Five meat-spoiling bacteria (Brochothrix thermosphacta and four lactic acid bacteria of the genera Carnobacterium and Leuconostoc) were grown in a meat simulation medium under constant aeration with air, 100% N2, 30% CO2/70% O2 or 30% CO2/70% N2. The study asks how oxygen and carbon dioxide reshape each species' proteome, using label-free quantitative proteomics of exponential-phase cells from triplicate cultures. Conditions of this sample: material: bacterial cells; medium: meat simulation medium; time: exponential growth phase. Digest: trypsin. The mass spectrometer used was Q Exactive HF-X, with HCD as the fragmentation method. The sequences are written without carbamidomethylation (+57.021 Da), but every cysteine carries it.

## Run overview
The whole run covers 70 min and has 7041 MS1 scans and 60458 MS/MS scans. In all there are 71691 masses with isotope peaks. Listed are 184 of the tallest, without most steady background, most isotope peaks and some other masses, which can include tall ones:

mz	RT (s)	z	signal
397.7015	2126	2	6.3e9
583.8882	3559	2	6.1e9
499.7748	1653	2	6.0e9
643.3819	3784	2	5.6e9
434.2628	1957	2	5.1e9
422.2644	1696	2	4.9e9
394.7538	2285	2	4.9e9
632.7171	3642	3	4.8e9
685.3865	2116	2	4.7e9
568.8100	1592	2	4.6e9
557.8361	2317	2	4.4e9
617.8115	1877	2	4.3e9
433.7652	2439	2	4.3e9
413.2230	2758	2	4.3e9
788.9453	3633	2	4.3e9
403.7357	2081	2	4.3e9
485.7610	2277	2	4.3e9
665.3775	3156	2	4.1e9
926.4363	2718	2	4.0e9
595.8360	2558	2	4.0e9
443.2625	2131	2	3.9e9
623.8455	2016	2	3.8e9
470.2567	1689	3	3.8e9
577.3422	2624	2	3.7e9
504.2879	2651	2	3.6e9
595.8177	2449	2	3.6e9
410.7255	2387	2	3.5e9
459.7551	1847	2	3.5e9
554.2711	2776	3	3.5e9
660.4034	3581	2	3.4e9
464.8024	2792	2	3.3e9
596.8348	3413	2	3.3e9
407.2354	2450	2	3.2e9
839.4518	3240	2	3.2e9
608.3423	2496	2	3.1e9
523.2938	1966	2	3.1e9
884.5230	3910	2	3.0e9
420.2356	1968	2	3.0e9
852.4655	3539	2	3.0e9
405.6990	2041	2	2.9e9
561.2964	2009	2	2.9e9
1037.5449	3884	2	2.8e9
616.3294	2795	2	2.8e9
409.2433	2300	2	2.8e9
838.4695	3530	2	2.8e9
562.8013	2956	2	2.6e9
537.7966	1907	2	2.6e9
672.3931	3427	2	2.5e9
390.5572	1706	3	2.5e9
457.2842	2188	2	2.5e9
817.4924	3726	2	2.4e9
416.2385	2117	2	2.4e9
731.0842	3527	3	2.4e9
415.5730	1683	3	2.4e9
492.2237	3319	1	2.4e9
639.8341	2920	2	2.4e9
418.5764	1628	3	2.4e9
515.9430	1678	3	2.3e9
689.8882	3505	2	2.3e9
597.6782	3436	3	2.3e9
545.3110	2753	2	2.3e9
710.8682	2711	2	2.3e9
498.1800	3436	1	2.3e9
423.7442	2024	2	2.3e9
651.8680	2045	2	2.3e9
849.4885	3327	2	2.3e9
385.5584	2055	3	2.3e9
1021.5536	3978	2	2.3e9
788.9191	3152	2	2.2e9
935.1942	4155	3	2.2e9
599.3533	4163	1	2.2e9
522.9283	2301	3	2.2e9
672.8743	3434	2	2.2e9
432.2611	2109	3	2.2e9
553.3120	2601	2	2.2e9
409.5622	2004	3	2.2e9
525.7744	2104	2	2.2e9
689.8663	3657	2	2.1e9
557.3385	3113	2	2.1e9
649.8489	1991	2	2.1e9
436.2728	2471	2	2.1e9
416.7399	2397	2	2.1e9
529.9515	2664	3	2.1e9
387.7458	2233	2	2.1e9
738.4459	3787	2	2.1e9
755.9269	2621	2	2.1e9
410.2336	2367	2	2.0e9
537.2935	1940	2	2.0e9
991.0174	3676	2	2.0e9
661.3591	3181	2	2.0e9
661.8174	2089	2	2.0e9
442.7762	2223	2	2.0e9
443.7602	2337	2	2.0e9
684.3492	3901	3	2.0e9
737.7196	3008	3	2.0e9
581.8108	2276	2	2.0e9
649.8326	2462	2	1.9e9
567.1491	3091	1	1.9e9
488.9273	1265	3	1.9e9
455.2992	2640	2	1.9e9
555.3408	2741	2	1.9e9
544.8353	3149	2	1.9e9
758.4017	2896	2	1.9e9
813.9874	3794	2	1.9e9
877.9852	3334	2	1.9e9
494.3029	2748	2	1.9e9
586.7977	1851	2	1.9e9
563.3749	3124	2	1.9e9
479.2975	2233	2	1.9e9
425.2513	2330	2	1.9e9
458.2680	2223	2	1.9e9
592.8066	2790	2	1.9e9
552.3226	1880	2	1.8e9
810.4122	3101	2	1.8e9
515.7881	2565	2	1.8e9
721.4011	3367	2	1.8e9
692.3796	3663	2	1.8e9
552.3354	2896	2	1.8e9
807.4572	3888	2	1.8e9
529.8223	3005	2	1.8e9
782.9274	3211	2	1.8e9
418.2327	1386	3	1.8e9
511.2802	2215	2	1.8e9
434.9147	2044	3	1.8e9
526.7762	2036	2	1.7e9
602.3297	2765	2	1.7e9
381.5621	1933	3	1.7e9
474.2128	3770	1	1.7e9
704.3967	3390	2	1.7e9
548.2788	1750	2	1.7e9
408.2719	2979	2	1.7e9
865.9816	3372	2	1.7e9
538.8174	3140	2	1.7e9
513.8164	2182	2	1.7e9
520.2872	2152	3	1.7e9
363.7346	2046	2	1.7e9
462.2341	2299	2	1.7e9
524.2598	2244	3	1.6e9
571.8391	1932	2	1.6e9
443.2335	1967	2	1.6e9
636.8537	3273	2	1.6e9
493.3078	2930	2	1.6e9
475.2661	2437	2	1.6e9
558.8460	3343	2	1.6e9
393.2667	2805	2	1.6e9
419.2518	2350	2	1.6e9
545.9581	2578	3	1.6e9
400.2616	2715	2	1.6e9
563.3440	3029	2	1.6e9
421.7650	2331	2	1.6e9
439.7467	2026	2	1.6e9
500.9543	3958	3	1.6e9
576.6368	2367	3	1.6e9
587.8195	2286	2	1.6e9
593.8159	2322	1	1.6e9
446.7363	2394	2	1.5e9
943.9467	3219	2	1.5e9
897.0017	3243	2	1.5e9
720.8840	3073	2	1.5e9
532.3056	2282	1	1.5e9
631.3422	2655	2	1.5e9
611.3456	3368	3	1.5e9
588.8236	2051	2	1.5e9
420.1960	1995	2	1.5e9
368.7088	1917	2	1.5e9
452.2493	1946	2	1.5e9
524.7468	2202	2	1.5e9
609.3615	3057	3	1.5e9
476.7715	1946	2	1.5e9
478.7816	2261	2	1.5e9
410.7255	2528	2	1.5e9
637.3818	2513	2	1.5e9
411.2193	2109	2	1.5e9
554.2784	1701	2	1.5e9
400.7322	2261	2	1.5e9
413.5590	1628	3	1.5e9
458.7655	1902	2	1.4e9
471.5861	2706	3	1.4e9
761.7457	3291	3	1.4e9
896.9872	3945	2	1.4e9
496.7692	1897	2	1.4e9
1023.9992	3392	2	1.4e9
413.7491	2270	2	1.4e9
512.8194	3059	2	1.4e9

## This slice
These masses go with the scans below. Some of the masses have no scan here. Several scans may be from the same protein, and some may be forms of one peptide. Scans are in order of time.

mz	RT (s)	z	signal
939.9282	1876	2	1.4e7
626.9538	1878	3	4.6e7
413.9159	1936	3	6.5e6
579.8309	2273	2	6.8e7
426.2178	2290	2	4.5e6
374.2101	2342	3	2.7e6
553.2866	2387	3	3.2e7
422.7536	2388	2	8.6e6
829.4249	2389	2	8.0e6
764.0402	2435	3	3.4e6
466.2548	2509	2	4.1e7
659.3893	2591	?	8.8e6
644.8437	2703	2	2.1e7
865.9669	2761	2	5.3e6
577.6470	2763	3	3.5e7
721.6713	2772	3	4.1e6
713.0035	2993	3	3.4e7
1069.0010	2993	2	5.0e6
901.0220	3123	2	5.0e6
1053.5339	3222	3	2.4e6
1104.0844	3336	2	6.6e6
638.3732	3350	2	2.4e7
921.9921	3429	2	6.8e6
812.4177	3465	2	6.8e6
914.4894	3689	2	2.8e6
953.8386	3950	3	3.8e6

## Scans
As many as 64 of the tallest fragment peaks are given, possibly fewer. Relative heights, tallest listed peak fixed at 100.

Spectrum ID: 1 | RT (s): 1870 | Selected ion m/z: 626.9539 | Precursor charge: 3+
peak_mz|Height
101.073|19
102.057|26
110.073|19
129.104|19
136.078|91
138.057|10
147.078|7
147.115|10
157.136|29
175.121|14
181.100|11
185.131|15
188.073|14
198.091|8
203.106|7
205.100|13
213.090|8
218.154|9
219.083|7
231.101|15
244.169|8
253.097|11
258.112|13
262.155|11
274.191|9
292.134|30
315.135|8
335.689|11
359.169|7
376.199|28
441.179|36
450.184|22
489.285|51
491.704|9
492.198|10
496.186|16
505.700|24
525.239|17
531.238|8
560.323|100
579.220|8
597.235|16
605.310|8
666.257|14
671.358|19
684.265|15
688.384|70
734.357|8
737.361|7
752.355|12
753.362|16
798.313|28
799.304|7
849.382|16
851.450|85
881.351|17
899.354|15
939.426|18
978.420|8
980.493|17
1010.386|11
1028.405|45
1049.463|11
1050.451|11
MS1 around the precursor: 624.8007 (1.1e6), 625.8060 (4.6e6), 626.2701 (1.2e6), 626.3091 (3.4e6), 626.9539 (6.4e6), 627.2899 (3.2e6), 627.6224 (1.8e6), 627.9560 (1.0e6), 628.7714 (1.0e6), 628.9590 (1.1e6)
Labelled peaks: 175.121: y1 +R, 262.155: y2 +S, 376.199: y3 +N, 489.285: y4 +L, 560.323: y5 +A, 688.384: y6 +Q, 851.450: y7 +Y, 980.493: y8 +E, 253.097: b2 +HD, 496.186: b4 +QD, 597.235: b5 +T, 684.265: b6 +S, 798.313: b7 +N, 899.354: b8 +T, 450.184: b8++, 1028.405: b9 +E, 359.169: y3-NH3, 671.358: y6-NH3, 335.689: y6-H2O++, 579.220: b5-H2O, 666.257: b6-H2O, 881.351: b8-H2O, 441.179: b8-H2O++, 1010.386: b9-H2O, 505.700: b9-H2O++, 157.136: AL-CO internal, 185.131: AL internal, 203.106: TE-CO internal, 213.090: TE-H2O internal, 231.101: TE internal, 292.134: YQ internal, 101.073: Q immonium, 102.057: E immonium, 110.073: H immonium, 136.078: Y immonium
Possible sequences:
1. HDQDTSNTEYQALNSR, 99%

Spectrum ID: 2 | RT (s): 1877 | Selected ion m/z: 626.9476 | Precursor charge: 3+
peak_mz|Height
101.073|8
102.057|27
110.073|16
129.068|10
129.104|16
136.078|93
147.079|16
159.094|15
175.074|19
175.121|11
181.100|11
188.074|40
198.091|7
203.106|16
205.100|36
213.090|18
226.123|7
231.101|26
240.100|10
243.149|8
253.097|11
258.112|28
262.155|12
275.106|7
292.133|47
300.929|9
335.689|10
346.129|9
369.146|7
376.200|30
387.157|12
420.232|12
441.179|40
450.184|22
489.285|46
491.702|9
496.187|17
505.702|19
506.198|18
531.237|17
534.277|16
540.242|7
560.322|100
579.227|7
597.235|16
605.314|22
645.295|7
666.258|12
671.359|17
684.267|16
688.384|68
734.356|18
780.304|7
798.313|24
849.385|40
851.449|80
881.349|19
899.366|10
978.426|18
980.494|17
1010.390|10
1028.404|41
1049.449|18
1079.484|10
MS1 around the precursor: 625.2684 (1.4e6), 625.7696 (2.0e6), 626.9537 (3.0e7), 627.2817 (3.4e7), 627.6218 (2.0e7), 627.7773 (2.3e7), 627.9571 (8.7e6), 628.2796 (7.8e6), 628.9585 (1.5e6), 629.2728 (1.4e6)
Same precursor as scan 1 and at about the same time. The peaks in common include scan 1's y1, y2, y3, y4, y5, y6, y7 and y8.
Labelled peaks: 175.121: y1 +R, 262.155: y2 +S, 376.200: y3 +N, 489.285: y4 +L, 560.322: y5 +A, 688.384: y6 +Q, 851.449: y7 +Y, 980.494: y8 +E, 253.097: b2 +HD, 496.187: b4 +QD, 597.235: b5 +T, 684.267: b6 +S, 798.313: b7 +N, 899.366: b8 +T, 450.184: b8++, 1028.404: b9 +E, 671.359: y6-NH3, 335.689: y6-H2O++, 579.227: b5-H2O, 666.258: b6-H2O, 780.304: b7-H2O, 881.349: b8-H2O, 441.179: b8-H2O++, 1010.390: b9-H2O, 505.702: b9-H2O++, 506.198: b9-NH3++, 203.106: TE-CO internal, 213.090: TE-H2O internal, 231.101: TE internal, 292.133: YQ internal, 101.073: Q immonium, 102.057: E immonium, 110.073: H immonium, 136.078: Y immonium
Possible sequences:
1. HDQDTSNTEYQALNSR, 90%

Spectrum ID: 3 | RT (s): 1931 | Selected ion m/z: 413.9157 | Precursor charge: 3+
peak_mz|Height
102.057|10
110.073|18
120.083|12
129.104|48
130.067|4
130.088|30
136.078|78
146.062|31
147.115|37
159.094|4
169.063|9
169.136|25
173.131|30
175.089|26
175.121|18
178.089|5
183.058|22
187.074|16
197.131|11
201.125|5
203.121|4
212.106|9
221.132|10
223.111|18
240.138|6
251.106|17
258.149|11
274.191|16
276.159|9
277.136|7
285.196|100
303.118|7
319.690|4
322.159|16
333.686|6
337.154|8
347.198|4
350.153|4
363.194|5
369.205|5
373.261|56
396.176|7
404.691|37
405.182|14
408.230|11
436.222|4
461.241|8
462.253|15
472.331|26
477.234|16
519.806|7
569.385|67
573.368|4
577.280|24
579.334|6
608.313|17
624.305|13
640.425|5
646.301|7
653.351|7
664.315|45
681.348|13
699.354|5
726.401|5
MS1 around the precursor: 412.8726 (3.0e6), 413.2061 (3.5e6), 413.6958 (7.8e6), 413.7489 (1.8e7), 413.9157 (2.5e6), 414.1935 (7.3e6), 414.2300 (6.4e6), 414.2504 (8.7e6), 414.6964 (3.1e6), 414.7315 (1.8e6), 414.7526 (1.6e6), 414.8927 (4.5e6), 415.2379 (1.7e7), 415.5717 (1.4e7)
Labelled peaks: 147.115: y1 +K, 276.159: y2 +E, 573.368: y5 +ALL, 519.806: y9++, 201.125: b2 +SL, 333.686: b6++, 369.205: b7++ +A, 129.104: y1-H2O, 130.088: y1-NH3, 258.149: y2-H2O, 130.067: y2-NH3++, 173.131: a2, 102.057: E immonium, 110.073: H immonium
Possible sequences:
1. SLKEAHALLEK at M+1, 75%

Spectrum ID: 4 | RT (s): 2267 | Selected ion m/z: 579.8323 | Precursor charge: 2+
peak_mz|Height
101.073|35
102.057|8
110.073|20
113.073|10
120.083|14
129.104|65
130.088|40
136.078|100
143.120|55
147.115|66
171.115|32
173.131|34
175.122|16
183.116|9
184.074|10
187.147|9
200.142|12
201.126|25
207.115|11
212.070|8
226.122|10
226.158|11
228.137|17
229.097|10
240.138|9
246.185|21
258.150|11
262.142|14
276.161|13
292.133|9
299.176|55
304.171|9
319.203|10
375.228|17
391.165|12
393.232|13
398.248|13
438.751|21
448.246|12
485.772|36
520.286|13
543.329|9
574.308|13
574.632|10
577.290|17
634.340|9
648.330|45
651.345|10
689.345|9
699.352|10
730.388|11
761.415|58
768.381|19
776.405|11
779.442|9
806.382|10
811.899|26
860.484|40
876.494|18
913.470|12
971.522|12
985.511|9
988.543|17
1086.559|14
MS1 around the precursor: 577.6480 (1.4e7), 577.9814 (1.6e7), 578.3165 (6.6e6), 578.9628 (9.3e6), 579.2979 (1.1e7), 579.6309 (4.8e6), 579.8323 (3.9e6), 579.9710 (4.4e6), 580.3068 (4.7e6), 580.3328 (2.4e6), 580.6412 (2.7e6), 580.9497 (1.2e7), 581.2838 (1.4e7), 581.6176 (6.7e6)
Labelled peaks: 147.115: y1 +K, 319.203: y3 +AT, 448.246: y4 +E, 577.290: y5 +E, 648.330: y6 +A, 761.415: y7 +L, 860.484: y8 +V, 988.543: y9 +Q, 171.115: b2 +AV, 299.176: b3 +Q, 398.248: b4 +V, 129.104: y1-H2O, 130.088: y1-NH3, 971.522: y9-NH3, 485.772: y9-H2O++, 143.120: a2, 101.073: Q immonium, 102.057: E immonium
Possible sequences:
1. AVQVLAEEATK, 99%
Probably mixed in: NNNKVEYPKEFLDK (3+, m/z 579.97): 229.097: b2, 262.142: y2, 375.228: y3, 651.345: y5, 699.352: b6, 779.442: y6, 876.494: y7

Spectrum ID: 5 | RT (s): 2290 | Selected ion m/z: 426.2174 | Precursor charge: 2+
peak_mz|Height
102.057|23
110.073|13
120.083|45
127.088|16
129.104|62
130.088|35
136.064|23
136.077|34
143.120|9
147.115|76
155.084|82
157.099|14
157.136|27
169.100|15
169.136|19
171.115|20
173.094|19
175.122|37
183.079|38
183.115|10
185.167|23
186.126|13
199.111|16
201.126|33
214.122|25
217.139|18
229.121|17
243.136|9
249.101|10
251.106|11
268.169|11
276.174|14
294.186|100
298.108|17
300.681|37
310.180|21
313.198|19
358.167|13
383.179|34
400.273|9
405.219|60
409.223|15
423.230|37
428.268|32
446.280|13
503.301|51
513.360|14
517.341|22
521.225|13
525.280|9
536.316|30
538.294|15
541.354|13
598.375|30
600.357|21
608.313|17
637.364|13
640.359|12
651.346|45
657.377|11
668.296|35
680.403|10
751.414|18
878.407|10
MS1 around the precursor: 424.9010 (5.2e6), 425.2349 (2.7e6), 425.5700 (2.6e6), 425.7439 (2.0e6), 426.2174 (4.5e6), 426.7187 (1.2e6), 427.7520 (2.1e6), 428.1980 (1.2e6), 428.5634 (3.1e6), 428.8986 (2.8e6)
Labelled peaks: 147.115: y1 +K, 294.186: y2 +F, 423.230: y3 +E, 536.316: y4 +L, 651.346: y5 +D, 129.104: y1-H2O, 130.088: y1-NH3, 276.174: y2-H2O, 405.219: y3-H2O, 183.079: b2-H2O, 298.108: b3-H2O, 102.057: a1, 173.094: a2, 358.167: DLE internal, 120.083: F immonium
Possible sequences:
1. EADLEFK, 90%

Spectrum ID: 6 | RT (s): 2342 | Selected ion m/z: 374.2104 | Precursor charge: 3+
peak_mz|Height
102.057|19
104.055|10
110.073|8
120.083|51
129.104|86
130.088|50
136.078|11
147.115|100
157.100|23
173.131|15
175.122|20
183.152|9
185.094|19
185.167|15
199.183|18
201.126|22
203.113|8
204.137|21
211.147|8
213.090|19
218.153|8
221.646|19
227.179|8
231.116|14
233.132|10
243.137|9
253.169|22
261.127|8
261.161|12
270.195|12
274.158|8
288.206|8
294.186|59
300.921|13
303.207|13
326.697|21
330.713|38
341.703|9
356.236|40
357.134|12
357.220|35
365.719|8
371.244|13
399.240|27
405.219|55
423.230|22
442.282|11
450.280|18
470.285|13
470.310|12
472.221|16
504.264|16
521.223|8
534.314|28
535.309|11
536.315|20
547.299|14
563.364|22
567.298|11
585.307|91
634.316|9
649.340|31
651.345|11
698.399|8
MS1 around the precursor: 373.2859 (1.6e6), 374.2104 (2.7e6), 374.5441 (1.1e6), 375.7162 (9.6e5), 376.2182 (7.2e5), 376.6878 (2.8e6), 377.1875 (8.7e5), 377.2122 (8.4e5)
Against scan 5, the neutral mass is about 269.19 Da heavier. The peaks in common include scan 5's y1, y2, y3, y4 and y5.
Labelled peaks: 147.115: y1 +K, 294.186: y2 +F, 423.230: y3 +E, 536.315: y4 +L, 651.345: y5 +D, 504.264: y8++ +REA, 270.195: b2 +IR, 399.240: b3 +E, 585.307: b5 +AD, 698.399: b6 +L, 129.104: y1-H2O, 130.088: y1-NH3, 405.219: y3-H2O, 203.113: y3-H2O++, 634.316: y5-NH3, 253.169: b2-NH3, 567.298: b5-H2O, 371.244: a3, 243.137: LE internal, 472.221: READ internal, 102.057: E immonium, 120.083: F immonium
Possible sequences:
1. IREADLEFK, 99%

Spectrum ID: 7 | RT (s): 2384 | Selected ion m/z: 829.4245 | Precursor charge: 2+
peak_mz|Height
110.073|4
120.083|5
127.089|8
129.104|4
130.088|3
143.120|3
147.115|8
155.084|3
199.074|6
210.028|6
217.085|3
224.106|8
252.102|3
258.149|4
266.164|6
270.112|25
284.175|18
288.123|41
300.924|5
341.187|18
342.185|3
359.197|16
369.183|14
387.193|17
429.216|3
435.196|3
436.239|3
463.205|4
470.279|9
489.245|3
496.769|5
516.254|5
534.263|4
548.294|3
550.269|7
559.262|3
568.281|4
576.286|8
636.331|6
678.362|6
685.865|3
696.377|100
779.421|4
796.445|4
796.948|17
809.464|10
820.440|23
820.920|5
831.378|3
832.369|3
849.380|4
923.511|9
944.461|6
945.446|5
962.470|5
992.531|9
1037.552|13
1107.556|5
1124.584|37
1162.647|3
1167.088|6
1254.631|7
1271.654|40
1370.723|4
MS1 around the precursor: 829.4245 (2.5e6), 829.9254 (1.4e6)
Labelled peaks: 147.115: y1 +K, 284.175: y2 +H, 470.279: y4 +SV, 696.377: y6 +PE, 809.464: y7 +I, 923.511: y8 +N, 1037.552: y9 +N, 1124.584: y10 +S, 1271.654: y11 +F, 636.331: y11++, 1370.723: y12 +V, 685.865: y12++, 217.085: b2 +ES, 288.123: b3 +A, 387.193: b4 +V, 534.263: b5 +F, 849.380: b8 +SNN, 962.470: b9 +I, 129.104: y1-H2O, 130.088: y1-NH3, 266.164: y2-H2O, 678.362: y6-H2O, 1107.556: y10-NH3, 1254.631: y11-NH3, 199.074: b2-H2O, 270.112: b3-H2O, 369.183: b4-H2O, 516.254: b5-H2O, 831.378: b8-H2O, 944.461: b9-H2O, 945.446: b9-NH3, 359.197: a4, 258.149: SAV internal, 429.216: SNNI internal, 550.269: PESVH internal, 110.073: H immonium, 120.083: F immonium
Possible sequences:
1. ESAVFSNNIPESVHK, 99%

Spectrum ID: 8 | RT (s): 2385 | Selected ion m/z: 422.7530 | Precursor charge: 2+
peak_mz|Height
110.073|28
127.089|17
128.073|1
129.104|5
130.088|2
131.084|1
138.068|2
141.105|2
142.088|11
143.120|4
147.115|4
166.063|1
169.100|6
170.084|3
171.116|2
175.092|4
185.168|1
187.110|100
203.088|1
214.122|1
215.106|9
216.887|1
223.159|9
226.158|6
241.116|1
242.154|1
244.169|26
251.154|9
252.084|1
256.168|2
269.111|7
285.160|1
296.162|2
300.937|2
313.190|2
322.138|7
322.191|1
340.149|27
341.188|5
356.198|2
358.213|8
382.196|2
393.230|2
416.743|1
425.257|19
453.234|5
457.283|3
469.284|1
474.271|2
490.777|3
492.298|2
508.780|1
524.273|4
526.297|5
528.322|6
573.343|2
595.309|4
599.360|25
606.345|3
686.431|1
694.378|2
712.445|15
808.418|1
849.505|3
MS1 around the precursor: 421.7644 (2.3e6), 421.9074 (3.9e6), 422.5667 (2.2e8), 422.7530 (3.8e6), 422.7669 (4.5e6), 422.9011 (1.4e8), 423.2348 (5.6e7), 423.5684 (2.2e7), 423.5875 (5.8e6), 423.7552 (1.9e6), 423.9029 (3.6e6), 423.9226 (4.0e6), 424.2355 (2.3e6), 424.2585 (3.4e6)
Labelled peaks: 474.271: y4, 573.343: y5 +V, 686.431: y6 +L, 131.084: a2, 244.169: a3
Possible sequences:
1. SALVEGLR, 40%
2. MLQLNPK at M+1, 10%
3. MAIQRPK at M+1, 10%
More than one peptide fits the precursor and some of the fragments.

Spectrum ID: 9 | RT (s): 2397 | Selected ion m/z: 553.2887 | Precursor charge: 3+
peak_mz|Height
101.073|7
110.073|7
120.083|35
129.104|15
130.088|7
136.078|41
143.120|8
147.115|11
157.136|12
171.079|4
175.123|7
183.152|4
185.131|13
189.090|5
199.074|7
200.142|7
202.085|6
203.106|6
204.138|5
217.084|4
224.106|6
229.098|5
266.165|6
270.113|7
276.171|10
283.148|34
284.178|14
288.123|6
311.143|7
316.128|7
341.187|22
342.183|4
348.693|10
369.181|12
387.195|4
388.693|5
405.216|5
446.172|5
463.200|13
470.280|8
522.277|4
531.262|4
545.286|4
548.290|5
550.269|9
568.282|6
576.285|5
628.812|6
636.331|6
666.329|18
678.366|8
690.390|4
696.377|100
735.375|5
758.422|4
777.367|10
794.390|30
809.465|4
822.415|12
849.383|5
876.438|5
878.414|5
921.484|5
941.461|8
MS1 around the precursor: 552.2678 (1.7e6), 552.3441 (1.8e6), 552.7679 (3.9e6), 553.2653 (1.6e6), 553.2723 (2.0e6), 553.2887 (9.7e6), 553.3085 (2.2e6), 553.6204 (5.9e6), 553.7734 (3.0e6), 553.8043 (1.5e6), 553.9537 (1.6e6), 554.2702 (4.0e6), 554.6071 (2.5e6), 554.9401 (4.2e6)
The same neutral mass as scan 7, at another charge and at about the same time. Recurring here: that scan's b4, b8, y1, y2, y4, y6, y7 and y11++.
Labelled peaks: 147.115: y1 +K, 284.178: y2 +H, 470.280: y4 +SV, 696.377: y6 +PE, 348.693: y6++, 809.465: y7 +I, 636.331: y11++, 217.084: b2 +ES, 288.123: b3 +A, 387.195: b4 +V, 849.383: b8, 129.104: y1-H2O, 130.088: y1-NH3, 266.165: y2-H2O, 678.366: y6-H2O, 199.074: b2-H2O, 270.113: b3-H2O, 369.181: b4-H2O, 189.090: a2, 316.128: SNN internal, 342.183: NNI internal, 463.200: FSNN internal, 550.269: PESVH internal, 110.073: H immonium, 120.083: F immonium
Possible sequences:
1. ESAVFSNNIPESVHK, 99%

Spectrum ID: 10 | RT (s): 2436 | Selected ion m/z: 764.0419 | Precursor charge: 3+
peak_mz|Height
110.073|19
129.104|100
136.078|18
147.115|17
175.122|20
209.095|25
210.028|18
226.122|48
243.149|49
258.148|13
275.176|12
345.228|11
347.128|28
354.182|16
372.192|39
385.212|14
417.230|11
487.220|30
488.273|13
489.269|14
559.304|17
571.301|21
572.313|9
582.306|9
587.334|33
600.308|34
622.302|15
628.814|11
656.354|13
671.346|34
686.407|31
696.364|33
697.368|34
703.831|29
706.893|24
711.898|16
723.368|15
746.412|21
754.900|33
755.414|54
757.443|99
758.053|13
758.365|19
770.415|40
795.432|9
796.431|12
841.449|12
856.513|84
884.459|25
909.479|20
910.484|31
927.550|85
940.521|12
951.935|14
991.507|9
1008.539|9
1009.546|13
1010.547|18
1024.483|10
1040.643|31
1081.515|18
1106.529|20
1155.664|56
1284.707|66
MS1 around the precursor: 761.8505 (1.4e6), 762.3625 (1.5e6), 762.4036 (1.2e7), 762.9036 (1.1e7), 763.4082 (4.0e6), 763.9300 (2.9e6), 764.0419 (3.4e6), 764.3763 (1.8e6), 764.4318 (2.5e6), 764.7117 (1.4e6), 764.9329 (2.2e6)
Labelled peaks: 147.115: y1 +K, 275.176: y2 +Q, 746.412: y6, 991.507: y8 +NM, 1106.529: y9 +D, 622.302: y10++ +H, 703.831: y11++ +Y, 1024.483: y18++, 1081.515: y19++ +N, 243.149: b2 +KN, 656.354: b7, 385.212: b8++ +I, 884.459: b9 +D, 951.935: b17++, 129.104: y1-H2O, 258.148: y2-NH3, 226.122: b2-NH3, 354.182: b4-NH3, 758.365: p-NH3+++, 110.073: H immonium, 136.078: Y immonium
Possible sequences:
1. KNGADAVIDYHDNMTEQLQK, 99%

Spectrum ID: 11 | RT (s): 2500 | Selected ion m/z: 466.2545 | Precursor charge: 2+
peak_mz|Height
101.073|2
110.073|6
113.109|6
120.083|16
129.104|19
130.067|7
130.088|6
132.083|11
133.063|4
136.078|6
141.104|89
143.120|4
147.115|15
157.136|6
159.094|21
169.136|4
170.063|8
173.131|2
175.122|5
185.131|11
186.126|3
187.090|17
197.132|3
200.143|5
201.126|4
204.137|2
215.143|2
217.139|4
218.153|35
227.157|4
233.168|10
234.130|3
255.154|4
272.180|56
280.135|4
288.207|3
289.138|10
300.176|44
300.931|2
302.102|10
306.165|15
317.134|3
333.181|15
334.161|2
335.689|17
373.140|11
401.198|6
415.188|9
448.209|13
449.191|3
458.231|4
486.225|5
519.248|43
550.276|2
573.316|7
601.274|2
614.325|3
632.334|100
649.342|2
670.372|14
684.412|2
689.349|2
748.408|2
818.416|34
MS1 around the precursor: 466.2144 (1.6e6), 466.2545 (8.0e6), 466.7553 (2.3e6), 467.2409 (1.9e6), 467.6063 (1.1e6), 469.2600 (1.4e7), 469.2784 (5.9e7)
Labelled peaks: 147.115: y1 +K, 218.153: y2 +A, 333.181: y3 +D, 448.209: y4 +D, 519.248: y5 +A, 632.334: y6 +I, 818.416: y7 +W, 300.176: b2 +IW, 129.104: y1-H2O, 130.088: y1-NH3, 200.143: y2-H2O, 201.126: y2-NH3, 614.325: y6-H2O, 401.198: y7-NH3++, 272.180: a2, 157.136: IA-CO internal, 185.131: IA internal, 302.102: ADD internal, 373.140: ADDA internal, 415.188: IADD internal, 159.094: W immonium
Possible sequences:
1. IWIADDAK, 99%

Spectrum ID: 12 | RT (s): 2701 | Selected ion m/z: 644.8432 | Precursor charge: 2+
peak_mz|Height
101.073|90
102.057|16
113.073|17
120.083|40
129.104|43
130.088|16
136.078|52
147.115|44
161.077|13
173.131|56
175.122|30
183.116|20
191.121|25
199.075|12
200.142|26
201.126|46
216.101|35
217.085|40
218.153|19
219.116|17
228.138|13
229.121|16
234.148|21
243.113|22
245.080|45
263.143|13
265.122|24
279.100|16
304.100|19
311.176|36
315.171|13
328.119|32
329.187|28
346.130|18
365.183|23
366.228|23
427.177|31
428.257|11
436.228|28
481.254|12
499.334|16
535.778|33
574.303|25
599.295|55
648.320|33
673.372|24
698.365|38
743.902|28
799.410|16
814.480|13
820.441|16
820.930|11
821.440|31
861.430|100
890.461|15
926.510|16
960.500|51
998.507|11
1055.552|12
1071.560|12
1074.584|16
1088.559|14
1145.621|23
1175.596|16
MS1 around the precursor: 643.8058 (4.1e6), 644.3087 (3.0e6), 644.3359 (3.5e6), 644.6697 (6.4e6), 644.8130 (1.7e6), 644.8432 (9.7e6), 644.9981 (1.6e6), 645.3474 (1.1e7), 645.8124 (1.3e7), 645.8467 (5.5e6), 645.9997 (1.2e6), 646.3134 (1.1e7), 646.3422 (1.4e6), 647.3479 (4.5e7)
Labelled peaks: 147.115: y1 +K, 436.228: y4 +ASM, 599.295: y5 +Y, 698.365: y6 +V, 861.430: y7 +Y, 960.500: y8 +V, 1088.559: y9 +Q, 1175.596: y10 +S, 201.126: b2 +LS, 329.187: b3 +Q, 428.257: b4 +V, 129.104: y1-H2O, 130.088: y1-NH3, 535.778: y9-H2O++, 183.116: b2-H2O, 311.176: b3-H2O, 673.372: b6-NH3, 173.131: a2, 315.171: SQV internal, 101.073: Q immonium, 136.078: Y immonium
Possible sequences:
1. LSQVYVYASMK, 99%

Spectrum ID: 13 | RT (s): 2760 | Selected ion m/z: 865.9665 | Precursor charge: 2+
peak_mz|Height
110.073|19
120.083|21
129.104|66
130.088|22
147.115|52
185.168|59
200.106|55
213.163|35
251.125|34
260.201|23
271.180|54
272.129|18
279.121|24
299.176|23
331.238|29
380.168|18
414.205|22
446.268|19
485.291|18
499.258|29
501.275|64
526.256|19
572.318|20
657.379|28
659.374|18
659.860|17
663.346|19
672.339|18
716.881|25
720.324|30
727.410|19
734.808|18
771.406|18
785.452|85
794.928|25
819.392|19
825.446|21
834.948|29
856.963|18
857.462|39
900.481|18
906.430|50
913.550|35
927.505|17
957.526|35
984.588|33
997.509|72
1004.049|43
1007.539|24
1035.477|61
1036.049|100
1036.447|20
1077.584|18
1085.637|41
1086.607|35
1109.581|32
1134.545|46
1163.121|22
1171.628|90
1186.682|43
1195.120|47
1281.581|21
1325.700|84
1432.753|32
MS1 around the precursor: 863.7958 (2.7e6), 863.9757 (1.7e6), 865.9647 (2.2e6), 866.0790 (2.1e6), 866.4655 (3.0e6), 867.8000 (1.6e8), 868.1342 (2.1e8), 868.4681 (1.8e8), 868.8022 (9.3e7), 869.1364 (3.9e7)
Labelled peaks: 147.115: y1 +K, 260.201: y2 +L, 331.238: y3 +A, 446.268: y4 +D, 785.452: y7 +PIE, 913.550: y8 +K, 984.588: y9 +A, 1085.637: y10 +T, 1186.682: y11 +T, 659.374: y12++ +M, 1432.753: y13 +D, 716.881: y13++, 794.928: y15++ +GV, 200.106: b3 +AAG, 299.176: b4 +V, 414.205: b5 +D, 129.104: y1-H2O, 130.088: y1-NH3, 271.180: a4, 856.963: p-H2O++, 272.129: GVD internal, 526.256: PIEDA internal
Possible sequences:
1. AAGVDMTTAKPIEDALK, 99%

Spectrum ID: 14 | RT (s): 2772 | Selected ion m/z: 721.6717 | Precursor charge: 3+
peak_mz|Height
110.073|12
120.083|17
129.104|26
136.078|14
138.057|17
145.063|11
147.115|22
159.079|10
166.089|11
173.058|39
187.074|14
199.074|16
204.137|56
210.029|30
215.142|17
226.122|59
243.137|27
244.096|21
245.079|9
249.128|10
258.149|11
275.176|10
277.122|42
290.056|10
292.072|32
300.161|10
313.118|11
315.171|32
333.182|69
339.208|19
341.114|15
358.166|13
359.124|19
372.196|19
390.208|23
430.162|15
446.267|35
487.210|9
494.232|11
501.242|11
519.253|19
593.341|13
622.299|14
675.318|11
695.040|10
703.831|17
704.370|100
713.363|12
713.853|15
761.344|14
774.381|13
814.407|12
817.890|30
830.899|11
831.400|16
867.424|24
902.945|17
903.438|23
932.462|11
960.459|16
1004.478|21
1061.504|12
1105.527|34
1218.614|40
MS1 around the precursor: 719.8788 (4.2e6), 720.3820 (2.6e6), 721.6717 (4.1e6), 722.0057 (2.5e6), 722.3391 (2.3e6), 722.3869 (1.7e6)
Compared with scan 10, this peptide measures about 127.11 Da lighter. The peaks in common include that scan's y1, y2, y10++ and y11++.
Labelled peaks: 147.115: y1 +K, 275.176: y2 +Q, 622.299: y10++, 703.831: y11++ +Y, 761.344: y12++ +D, 817.890: y13++ +I, 867.424: y14++ +V, 902.945: y15++ +A, 960.459: y16++ +D, 173.058: b2 +N[Deamidated]G, 244.096: b3 +A, 359.124: b4 +D, 430.162: b5 +A, 129.104: y1-H2O, 258.149: y2-NH3, 341.114: b4-H2O, 145.063: a2, 110.073: H immonium, 136.078: Y immonium
Possible sequences:
1. N[Deamidated]GADAVIDYHDNMTEQLQK, 98%

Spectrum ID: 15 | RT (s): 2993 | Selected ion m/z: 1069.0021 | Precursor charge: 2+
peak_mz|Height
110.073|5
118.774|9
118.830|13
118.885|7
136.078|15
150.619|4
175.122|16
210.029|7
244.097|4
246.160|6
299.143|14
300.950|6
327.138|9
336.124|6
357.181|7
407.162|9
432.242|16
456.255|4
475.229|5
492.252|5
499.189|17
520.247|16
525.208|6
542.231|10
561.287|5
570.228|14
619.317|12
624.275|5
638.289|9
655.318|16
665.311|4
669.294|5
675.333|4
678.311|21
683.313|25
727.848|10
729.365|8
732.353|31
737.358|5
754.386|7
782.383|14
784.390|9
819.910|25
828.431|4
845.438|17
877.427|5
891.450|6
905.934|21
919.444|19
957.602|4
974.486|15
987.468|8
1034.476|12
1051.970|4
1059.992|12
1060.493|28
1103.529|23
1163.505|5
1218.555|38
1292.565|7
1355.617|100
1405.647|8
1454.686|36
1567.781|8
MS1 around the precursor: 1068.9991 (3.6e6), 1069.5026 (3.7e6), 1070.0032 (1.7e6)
Labelled peaks: 175.122: y1 +R, 246.160: y2 +A, 432.242: y3 +W, 561.287: y4 +E, 675.333: y5 +N, 732.353: y6 +G, 845.438: y7 +I, 974.486: y8 +E, 1103.529: y9 +E, 1218.555: y10 +D, 1355.617: y11 +H, 678.311: y11++, 1454.686: y12 +V, 727.848: y12++, 1567.781: y13 +L, 784.390: y13++, 819.910: y14++ +A, 877.427: y15++ +D, 905.934: y16++ +G, 987.468: y17++ +Y, 327.138: b2 +YY, 499.189: b4 +GD, 570.228: b5 +A, 683.313: b6 +L, 782.383: b7 +V, 919.444: b8 +H, 1034.476: b9 +D, 1292.565: b11 +EE, 1405.647: b12 +I, 299.143: a2, 542.231: a5, 655.318: a6, 754.386: a7, 891.450: a8, 1059.992: p-H2O++, 1060.493: p-NH3++, 244.097: NE internal, 336.124: YGD internal, 357.181: GDAL internal, 407.162: YGDA internal, 110.073: H immonium, 136.078: Y immonium
Possible sequences:
1. YYGDALVHDEEIGNEWAR, 99%

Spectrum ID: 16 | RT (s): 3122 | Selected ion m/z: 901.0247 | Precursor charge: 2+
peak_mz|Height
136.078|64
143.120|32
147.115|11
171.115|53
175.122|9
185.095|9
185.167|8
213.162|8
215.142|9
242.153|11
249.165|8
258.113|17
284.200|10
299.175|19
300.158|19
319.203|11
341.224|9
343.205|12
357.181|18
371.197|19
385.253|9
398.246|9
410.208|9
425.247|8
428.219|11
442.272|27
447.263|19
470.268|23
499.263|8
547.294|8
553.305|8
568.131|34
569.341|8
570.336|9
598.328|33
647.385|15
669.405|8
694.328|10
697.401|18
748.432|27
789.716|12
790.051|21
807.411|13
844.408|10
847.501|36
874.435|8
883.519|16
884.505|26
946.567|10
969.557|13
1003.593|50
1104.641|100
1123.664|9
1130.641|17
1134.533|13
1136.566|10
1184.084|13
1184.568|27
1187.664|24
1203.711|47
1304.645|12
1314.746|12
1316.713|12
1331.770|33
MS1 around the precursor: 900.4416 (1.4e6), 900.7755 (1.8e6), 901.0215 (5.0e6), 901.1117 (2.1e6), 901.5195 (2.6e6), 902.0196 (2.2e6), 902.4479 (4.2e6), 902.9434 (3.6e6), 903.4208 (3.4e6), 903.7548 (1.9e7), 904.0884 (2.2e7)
Labelled peaks: 147.115: y1 +K, 319.203: y3 +TA, 447.263: y4 +Q, 647.385: y6 +SI, 748.432: y7 +T, 847.501: y8 +V, 946.567: y9 +V, 1003.593: y10 +G, 1104.641: y11 +T, 1203.711: y12 +V, 1331.770: y13 +Q, 171.115: b2 +VA, 300.158: b3 +E, 357.181: b4 +G, 470.268: b5 +L, 598.328: b6 +Q, 697.401: b7 +V, 1314.746: y13-NH3, 143.120: a2, 442.272: a5, 570.336: a6, 669.405: a7, 242.153: LQ internal, 258.113: AEG internal, 299.175: GLQ internal, 341.224: LQV internal, 343.205: IQT internal, 371.197: AEGL internal, 398.246: GLQV internal, 428.219: EGLQ internal
Possible sequences:
1. VAEGLQVTGVVTSIQTAK, 99%

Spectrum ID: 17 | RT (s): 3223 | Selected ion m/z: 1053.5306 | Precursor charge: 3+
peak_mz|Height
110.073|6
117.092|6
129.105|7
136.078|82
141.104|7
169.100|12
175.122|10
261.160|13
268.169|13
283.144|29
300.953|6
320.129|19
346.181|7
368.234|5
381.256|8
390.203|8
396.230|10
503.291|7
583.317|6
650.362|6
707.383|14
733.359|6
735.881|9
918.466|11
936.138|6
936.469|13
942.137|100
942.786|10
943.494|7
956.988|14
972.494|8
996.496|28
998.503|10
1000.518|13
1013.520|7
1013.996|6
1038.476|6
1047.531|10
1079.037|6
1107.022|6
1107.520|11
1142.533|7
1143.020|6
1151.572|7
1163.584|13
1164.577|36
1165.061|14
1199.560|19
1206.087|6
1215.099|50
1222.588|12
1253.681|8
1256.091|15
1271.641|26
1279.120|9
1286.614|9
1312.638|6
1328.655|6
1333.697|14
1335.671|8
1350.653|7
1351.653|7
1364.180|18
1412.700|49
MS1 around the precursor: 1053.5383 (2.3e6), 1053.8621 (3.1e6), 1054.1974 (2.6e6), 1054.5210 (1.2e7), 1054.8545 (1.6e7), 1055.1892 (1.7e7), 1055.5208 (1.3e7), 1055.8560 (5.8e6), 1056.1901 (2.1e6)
Labelled peaks: 175.122: y1 +R, 733.359: y6, 943.494: y8 +PL, 1000.518: y9 +G, 1163.584: y10 +Y, 1333.697: y12 +GL, 735.881: y13++ +H, 1079.037: y19++, 1164.577: y21++ +NG, 1286.614: y23++ +DE, 1350.653: y24++ +K, 346.181: b3 +FPT, 998.503: b18++, 1047.531: p-H2O+++, 268.169: GPL internal, 381.256: GPLL internal, 110.073: H immonium, 136.078: Y immonium
Possible sequences:
1. FPTIKDENGEDVEITHGLYGPLLENSDR, 99%

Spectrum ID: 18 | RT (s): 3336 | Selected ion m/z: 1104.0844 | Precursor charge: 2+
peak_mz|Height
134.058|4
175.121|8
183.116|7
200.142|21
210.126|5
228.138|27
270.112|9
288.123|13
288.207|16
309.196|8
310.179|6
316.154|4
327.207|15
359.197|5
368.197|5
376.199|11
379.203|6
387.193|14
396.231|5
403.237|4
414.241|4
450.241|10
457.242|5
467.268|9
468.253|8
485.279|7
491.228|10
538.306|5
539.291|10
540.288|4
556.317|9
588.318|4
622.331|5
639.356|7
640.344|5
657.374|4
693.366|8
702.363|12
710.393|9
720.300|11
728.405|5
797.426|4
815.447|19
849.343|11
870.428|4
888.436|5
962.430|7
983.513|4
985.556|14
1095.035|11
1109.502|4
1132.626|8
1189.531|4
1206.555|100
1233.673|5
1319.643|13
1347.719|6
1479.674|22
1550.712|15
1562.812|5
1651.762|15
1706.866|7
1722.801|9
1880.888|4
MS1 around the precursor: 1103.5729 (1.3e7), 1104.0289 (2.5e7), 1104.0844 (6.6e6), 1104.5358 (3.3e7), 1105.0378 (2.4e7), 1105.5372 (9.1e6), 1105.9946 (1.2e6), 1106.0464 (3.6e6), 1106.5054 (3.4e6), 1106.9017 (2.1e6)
Labelled peaks: 175.121: y1 +R, 288.207: y2 +L, 403.237: y3 +D, 588.318: y5 +NA, 702.363: y6 +N, 815.447: y7 +L, 985.556: y9 +GI, 1132.626: y10 +F, 1233.673: y11 +T, 1347.719: y12 +N, 1562.812: y14 +SQ, 1706.866: y16 +GS, 288.123: b3 +ASE, 387.193: b4 +V, 457.242: y4-NH3, 270.112: b3-H2O, 539.291: b6-H2O, 359.197: a4, 316.154: SEV internal, 491.228: QNTF internal
Possible sequences:
1. ASEVLGSSQNTFGILNNADLR at M+1, 90%

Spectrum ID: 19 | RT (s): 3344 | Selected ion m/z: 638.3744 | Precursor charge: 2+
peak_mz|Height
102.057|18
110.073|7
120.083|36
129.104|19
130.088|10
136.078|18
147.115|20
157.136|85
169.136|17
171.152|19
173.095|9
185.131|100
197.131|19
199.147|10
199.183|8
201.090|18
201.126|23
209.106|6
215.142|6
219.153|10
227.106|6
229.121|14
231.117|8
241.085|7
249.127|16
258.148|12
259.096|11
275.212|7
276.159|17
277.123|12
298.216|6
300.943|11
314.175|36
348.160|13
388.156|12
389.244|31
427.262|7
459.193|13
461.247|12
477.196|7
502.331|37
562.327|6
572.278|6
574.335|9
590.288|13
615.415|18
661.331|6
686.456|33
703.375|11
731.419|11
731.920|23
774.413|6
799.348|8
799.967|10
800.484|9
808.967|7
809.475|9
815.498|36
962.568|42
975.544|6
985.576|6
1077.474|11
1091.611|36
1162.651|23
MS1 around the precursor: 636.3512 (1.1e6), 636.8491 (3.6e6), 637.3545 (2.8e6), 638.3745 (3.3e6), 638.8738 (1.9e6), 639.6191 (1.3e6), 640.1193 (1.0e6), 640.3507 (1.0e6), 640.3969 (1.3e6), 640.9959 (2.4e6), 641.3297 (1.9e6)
Labelled peaks: 147.115: y1 +K, 276.159: y2 +E, 389.244: y3 +I, 502.331: y4 +I, 615.415: y5 +I, 686.456: y6 +A, 815.498: y7 +E, 962.568: y8 +F, 1091.611: y9 +E, 1162.651: y10 +A, 185.131: b2 +LA, 314.175: b3 +E, 461.247: b4 +F, 590.288: b5 +E, 661.331: b6 +A, 774.413: b7 +I, 129.104: y1-H2O, 130.088: y1-NH3, 258.148: y2-H2O, 572.278: b5-H2O, 157.136: a2, 173.095: AE-CO internal, 201.090: AE internal, 249.127: EF-CO internal, 277.123: EF internal, 298.216: AII internal, 348.160: AEF internal, 427.262: EAII internal, 102.057: E immonium, 120.083: F immonium
Possible sequences:
1. LAEFEAIIIEK, 99%

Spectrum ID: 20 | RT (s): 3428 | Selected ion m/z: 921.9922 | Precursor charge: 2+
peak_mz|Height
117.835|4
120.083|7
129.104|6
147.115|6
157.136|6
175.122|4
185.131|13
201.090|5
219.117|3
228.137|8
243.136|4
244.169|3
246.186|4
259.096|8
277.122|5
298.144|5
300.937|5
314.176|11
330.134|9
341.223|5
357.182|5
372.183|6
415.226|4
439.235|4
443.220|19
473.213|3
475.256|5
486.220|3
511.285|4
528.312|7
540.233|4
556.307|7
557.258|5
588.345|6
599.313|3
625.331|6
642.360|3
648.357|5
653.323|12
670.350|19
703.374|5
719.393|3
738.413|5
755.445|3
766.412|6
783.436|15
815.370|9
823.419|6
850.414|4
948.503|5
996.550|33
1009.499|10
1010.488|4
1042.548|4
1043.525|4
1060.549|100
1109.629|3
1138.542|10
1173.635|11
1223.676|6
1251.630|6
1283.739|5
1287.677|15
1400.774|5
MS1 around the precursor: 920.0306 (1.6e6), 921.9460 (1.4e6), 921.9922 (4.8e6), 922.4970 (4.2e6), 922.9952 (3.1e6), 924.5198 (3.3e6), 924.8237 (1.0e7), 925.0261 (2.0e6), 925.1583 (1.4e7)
Labelled peaks: 147.115: y1 +K, 246.186: y2 +V, 475.256: y4 +ND, 588.345: y5 +L, 703.374: y6 +D, 850.414: y7 +M[Oxidation], 1060.549: y9 +PL, 1173.635: y10 +I, 1287.677: y11 +N, 1400.774: y12 +L, 185.131: b2 +LA, 314.176: b3 +E, 443.220: b4 +E, 556.307: b5 +L, 670.350: b6 +N, 783.436: b7 +I, 129.104: y1-H2O, 996.550: y9-CH4SO, 1042.548: y9-H2O, 1043.525: y9-NH3, 1109.629: y10-CH4SO, 1223.676: y11-CH4SO, 653.323: b6-NH3, 766.412: b7-NH3, 157.136: a2, 415.226: a4, 528.312: a5, 755.445: a7, 201.090: AE internal, 228.137: LN internal, 243.136: EL internal, 259.096: EE internal, 330.134: AEE internal, 341.223: LNI internal, 357.182: ELN internal, 372.183: EEL internal, 473.213: PLM[Oxidation]D internal
Possible sequences:
1. LAEELNIPLM[Oxidation]DLNDVK, 99%

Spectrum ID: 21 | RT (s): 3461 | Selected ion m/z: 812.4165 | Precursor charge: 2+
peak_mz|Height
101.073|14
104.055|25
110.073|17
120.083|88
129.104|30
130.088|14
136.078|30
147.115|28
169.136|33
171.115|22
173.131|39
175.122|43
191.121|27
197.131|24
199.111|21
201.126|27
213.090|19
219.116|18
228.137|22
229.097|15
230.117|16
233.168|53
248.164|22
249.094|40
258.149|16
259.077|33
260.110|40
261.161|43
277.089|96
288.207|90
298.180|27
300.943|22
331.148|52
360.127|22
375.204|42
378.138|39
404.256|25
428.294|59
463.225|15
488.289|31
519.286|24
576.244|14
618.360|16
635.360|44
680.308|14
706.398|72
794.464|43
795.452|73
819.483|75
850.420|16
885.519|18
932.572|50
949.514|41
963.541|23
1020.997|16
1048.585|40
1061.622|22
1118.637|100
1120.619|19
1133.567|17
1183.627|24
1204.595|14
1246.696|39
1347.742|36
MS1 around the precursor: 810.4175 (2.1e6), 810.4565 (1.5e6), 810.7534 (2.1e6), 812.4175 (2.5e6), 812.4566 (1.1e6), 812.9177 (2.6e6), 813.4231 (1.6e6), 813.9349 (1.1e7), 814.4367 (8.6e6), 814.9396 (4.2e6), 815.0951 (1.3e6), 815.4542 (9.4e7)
Labelled peaks: 175.122: y1 +R, 375.204: y3 +AE, 488.289: y4 +I, 635.360: y5 +F, 706.398: y6 +A, 819.483: y7 +L, 932.572: y8 +I, 1061.622: y9 +E, 1118.637: y10 +G, 1246.696: y11 +Q, 1347.742: y12 +T, 277.089: b2 +M[Oxidation]E, 378.138: b3 +T, 213.090: b2-CH4SO, 259.077: b2-H2O, 360.127: b3-H2O, 249.094: a2, 101.073: Q immonium, 104.055: M immonium, 120.083: F immonium
Possible sequences:
1. M[Oxidation]ETQGEILAFIAER, 99%

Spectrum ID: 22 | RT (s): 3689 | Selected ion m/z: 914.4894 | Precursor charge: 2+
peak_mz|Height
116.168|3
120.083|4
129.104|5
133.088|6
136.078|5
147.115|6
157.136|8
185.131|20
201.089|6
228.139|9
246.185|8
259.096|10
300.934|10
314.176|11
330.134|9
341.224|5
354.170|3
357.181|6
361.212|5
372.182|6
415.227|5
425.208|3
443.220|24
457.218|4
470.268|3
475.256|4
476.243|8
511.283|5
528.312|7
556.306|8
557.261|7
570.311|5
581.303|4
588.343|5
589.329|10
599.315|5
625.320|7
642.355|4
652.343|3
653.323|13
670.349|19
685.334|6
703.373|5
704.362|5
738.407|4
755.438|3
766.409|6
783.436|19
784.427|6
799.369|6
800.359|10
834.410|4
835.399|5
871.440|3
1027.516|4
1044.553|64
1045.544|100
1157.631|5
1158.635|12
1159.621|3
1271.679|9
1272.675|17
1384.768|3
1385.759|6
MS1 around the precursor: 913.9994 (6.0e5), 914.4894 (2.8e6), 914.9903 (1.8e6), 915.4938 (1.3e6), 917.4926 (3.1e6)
Compared with scan 20, this peptide measures about 15.01 Da lighter. The peaks in common include that scan's b2, b3, b4, b5, b6, b7, y1 and y2. Moved by the same mass: scan 20's y7 to 835.399, y9 to 1045.544, y10 to 1158.635, y11 to 1272.675, y12 to 1385.759.
Labelled peaks: 147.115: y1 +K, 246.185: y2 +V, 361.212: y3 +D, 476.243: y4 +N[Deamidated], 589.329: y5 +L, 704.362: y6 +D, 835.399: y7 +M, 1045.544: y9 +PL, 1158.635: y10 +I, 1272.675: y11 +N, 1385.759: y12 +L, 185.131: b2 +LA, 314.176: b3 +E, 443.220: b4 +E, 556.306: b5 +L, 670.349: b6 +N, 783.436: b7 +I, 129.104: y1-H2O, 425.208: b4-H2O, 652.343: b6-H2O, 653.323: b6-NH3, 766.409: b7-NH3, 157.136: a2, 415.227: a4, 528.312: a5, 642.355: a6, 755.438: a7, 201.089: AE internal, 228.139: LN internal, 259.096: EE internal, 330.134: AEE internal, 341.224: LNI internal, 354.170: EEL-H2O internal, 357.181: ELN internal, 372.182: EEL internal, 457.218: PLMD internal, 470.268: ELNI internal, 685.334: PLMDLN[Deamidated] internal
Possible sequences:
1. LAEELNIPLMDLN[Deamidated]DVK, 90%

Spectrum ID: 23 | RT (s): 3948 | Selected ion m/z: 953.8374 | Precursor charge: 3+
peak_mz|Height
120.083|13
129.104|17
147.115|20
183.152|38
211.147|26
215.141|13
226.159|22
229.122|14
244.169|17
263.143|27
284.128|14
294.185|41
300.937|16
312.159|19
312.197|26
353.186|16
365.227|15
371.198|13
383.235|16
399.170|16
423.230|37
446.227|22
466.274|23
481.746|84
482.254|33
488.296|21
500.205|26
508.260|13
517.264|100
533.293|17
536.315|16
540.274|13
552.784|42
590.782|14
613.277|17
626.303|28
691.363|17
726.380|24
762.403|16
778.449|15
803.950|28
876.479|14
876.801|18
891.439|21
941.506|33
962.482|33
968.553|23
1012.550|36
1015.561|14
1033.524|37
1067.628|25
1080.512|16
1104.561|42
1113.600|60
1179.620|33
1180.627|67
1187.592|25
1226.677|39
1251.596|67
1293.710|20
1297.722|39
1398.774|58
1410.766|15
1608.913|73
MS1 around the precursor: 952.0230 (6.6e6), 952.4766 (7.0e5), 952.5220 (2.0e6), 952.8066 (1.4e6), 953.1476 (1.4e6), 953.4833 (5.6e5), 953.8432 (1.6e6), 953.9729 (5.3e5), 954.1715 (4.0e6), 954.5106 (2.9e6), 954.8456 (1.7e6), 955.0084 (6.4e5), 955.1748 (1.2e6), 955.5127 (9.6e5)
Labelled peaks: 147.115: y1 +K, 423.230: y3 +FE, 536.315: y4 +L, 778.449: y6 +EL, 941.506: y7 +Y, 1012.550: y8 +A, 1113.600: y9 +T, 1226.677: y10 +L, 1297.722: y11 +A, 1398.774: y12 +T, 1608.913: y14 +PL, 533.293: b5, 691.363: b7 +SA, 762.403: b8 +A, 891.439: b9 +E, 446.227: b9++, 962.482: b10 +A, 481.746: b10++, 1033.524: b11 +A, 517.264: b11++, 1104.561: b12 +A, 552.784: b12++, 1251.596: b13 +M[Oxidation], 626.303: b13++, 129.104: y1-H2O, 508.260: b11-H2O++, 1187.592: b13-CH4SO, 183.152: PL-CO internal, 211.147: PL internal, 215.141: LT internal, 294.185: PLT-H2O internal, 312.197: PLT internal, 383.235: PLTA internal, 120.083: F immonium
Possible sequences:
1. APHNISAAEAAAM[Oxidation]PLTALTAYELLFEK, 98%

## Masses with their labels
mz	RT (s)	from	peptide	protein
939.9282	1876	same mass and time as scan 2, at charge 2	HDQDTSNTEYQALNSR	pepF
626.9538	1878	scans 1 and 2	HDQDTSNTEYQALNSR	pepF
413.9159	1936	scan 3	SLKEAHALLEK at M+1 (uncertain)	Zinc-type alcohol dehydrogenase-like protein (A0A1D2K872), if the peptide is right
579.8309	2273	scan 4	AVQVLAEEATK	pepF
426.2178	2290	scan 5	EADLEFK	DNA-binding response regulator (A0A1D2L6E0)
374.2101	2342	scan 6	IREADLEFK	DNA-binding response regulator (A0A1D2L6E0)
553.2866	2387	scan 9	ESAVFSNNIPESVHK	pepF
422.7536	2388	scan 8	SALVEGLR (only a guess)	DNA-binding response regulator (A0A1D2L6E0), if the peptide is right
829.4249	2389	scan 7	ESAVFSNNIPESVHK	pepF
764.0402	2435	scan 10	KNGADAVIDYHDNMTEQLQK	Zinc-type alcohol dehydrogenase-like protein (A0A1D2K872)
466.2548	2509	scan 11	IWIADDAK	rpiA
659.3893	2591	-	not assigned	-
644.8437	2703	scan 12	LSQVYVYASMK	pepF
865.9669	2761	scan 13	AAGVDMTTAKPIEDALK	pepF
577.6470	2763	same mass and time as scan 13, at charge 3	AAGVDMTTAKPIEDALK	pepF
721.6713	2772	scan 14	N[Deamidated]GADAVIDYHDNMTEQLQK	Zinc-type alcohol dehydrogenase-like protein (A0A1D2K872)
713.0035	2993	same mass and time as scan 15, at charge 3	YYGDALVHDEEIGNEWAR	pepF
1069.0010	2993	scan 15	YYGDALVHDEEIGNEWAR	pepF
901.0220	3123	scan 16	VAEGLQVTGVVTSIQTAK	rpiA
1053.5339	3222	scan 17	FPTIKDENGEDVEITHGLYGPLLENSDR	pepF
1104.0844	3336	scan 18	ASEVLGSSQNTFGILNNADLR at M+1	pepF
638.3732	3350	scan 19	LAEFEAIIIEK	pepF
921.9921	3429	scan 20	LAEELNIPLM[Oxidation]DLNDVK	rpiA
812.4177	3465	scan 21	M[Oxidation]ETQGEILAFIAER	Zinc-type alcohol dehydrogenase-like protein (A0A1D2K872)
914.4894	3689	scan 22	LAEELNIPLMDLN[Deamidated]DVK	rpiA
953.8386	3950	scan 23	APHNISAAEAAAM[Oxidation]PLTALTAYELLFEK	Zinc-type alcohol dehydrogenase-like protein (A0A1D2K872)

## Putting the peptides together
- Scans 1, 2, 4, 7, 9, 12, 13, 15, 17, 18 and 19: 9 peptides of Oligopeptidase F (pepF, A0A1D2KUE0). These scans cover residues 35-45, 71-97, 163-211, 257-271, 497-514, 570-586 and 592-602 of its 602 residues.
- Scans 5 and 6: 2 peptides of DNA-binding response regulator (CNY62_12225, A0A1D2L6E0). These scans cover residues 66-74 of its 229 residues. Scan 8 may belong here too.
- Scans 10, 14, 21 and 23: 4 peptides of Zinc-type alcohol dehydrogenase-like protein (CNY62_09460, A0A1D2K872). These scans cover residues 118-144, 197-216 and 285-298 of its 347 residues. Scan 3 may belong here too.
- Scans 11, 16, 20 and 22: 3 peptides of Ribose-5-phosphate isomerase A (rpiA, A0A1D2L1I5). These scans cover residues 40-73 and 116-123 of its 226 residues.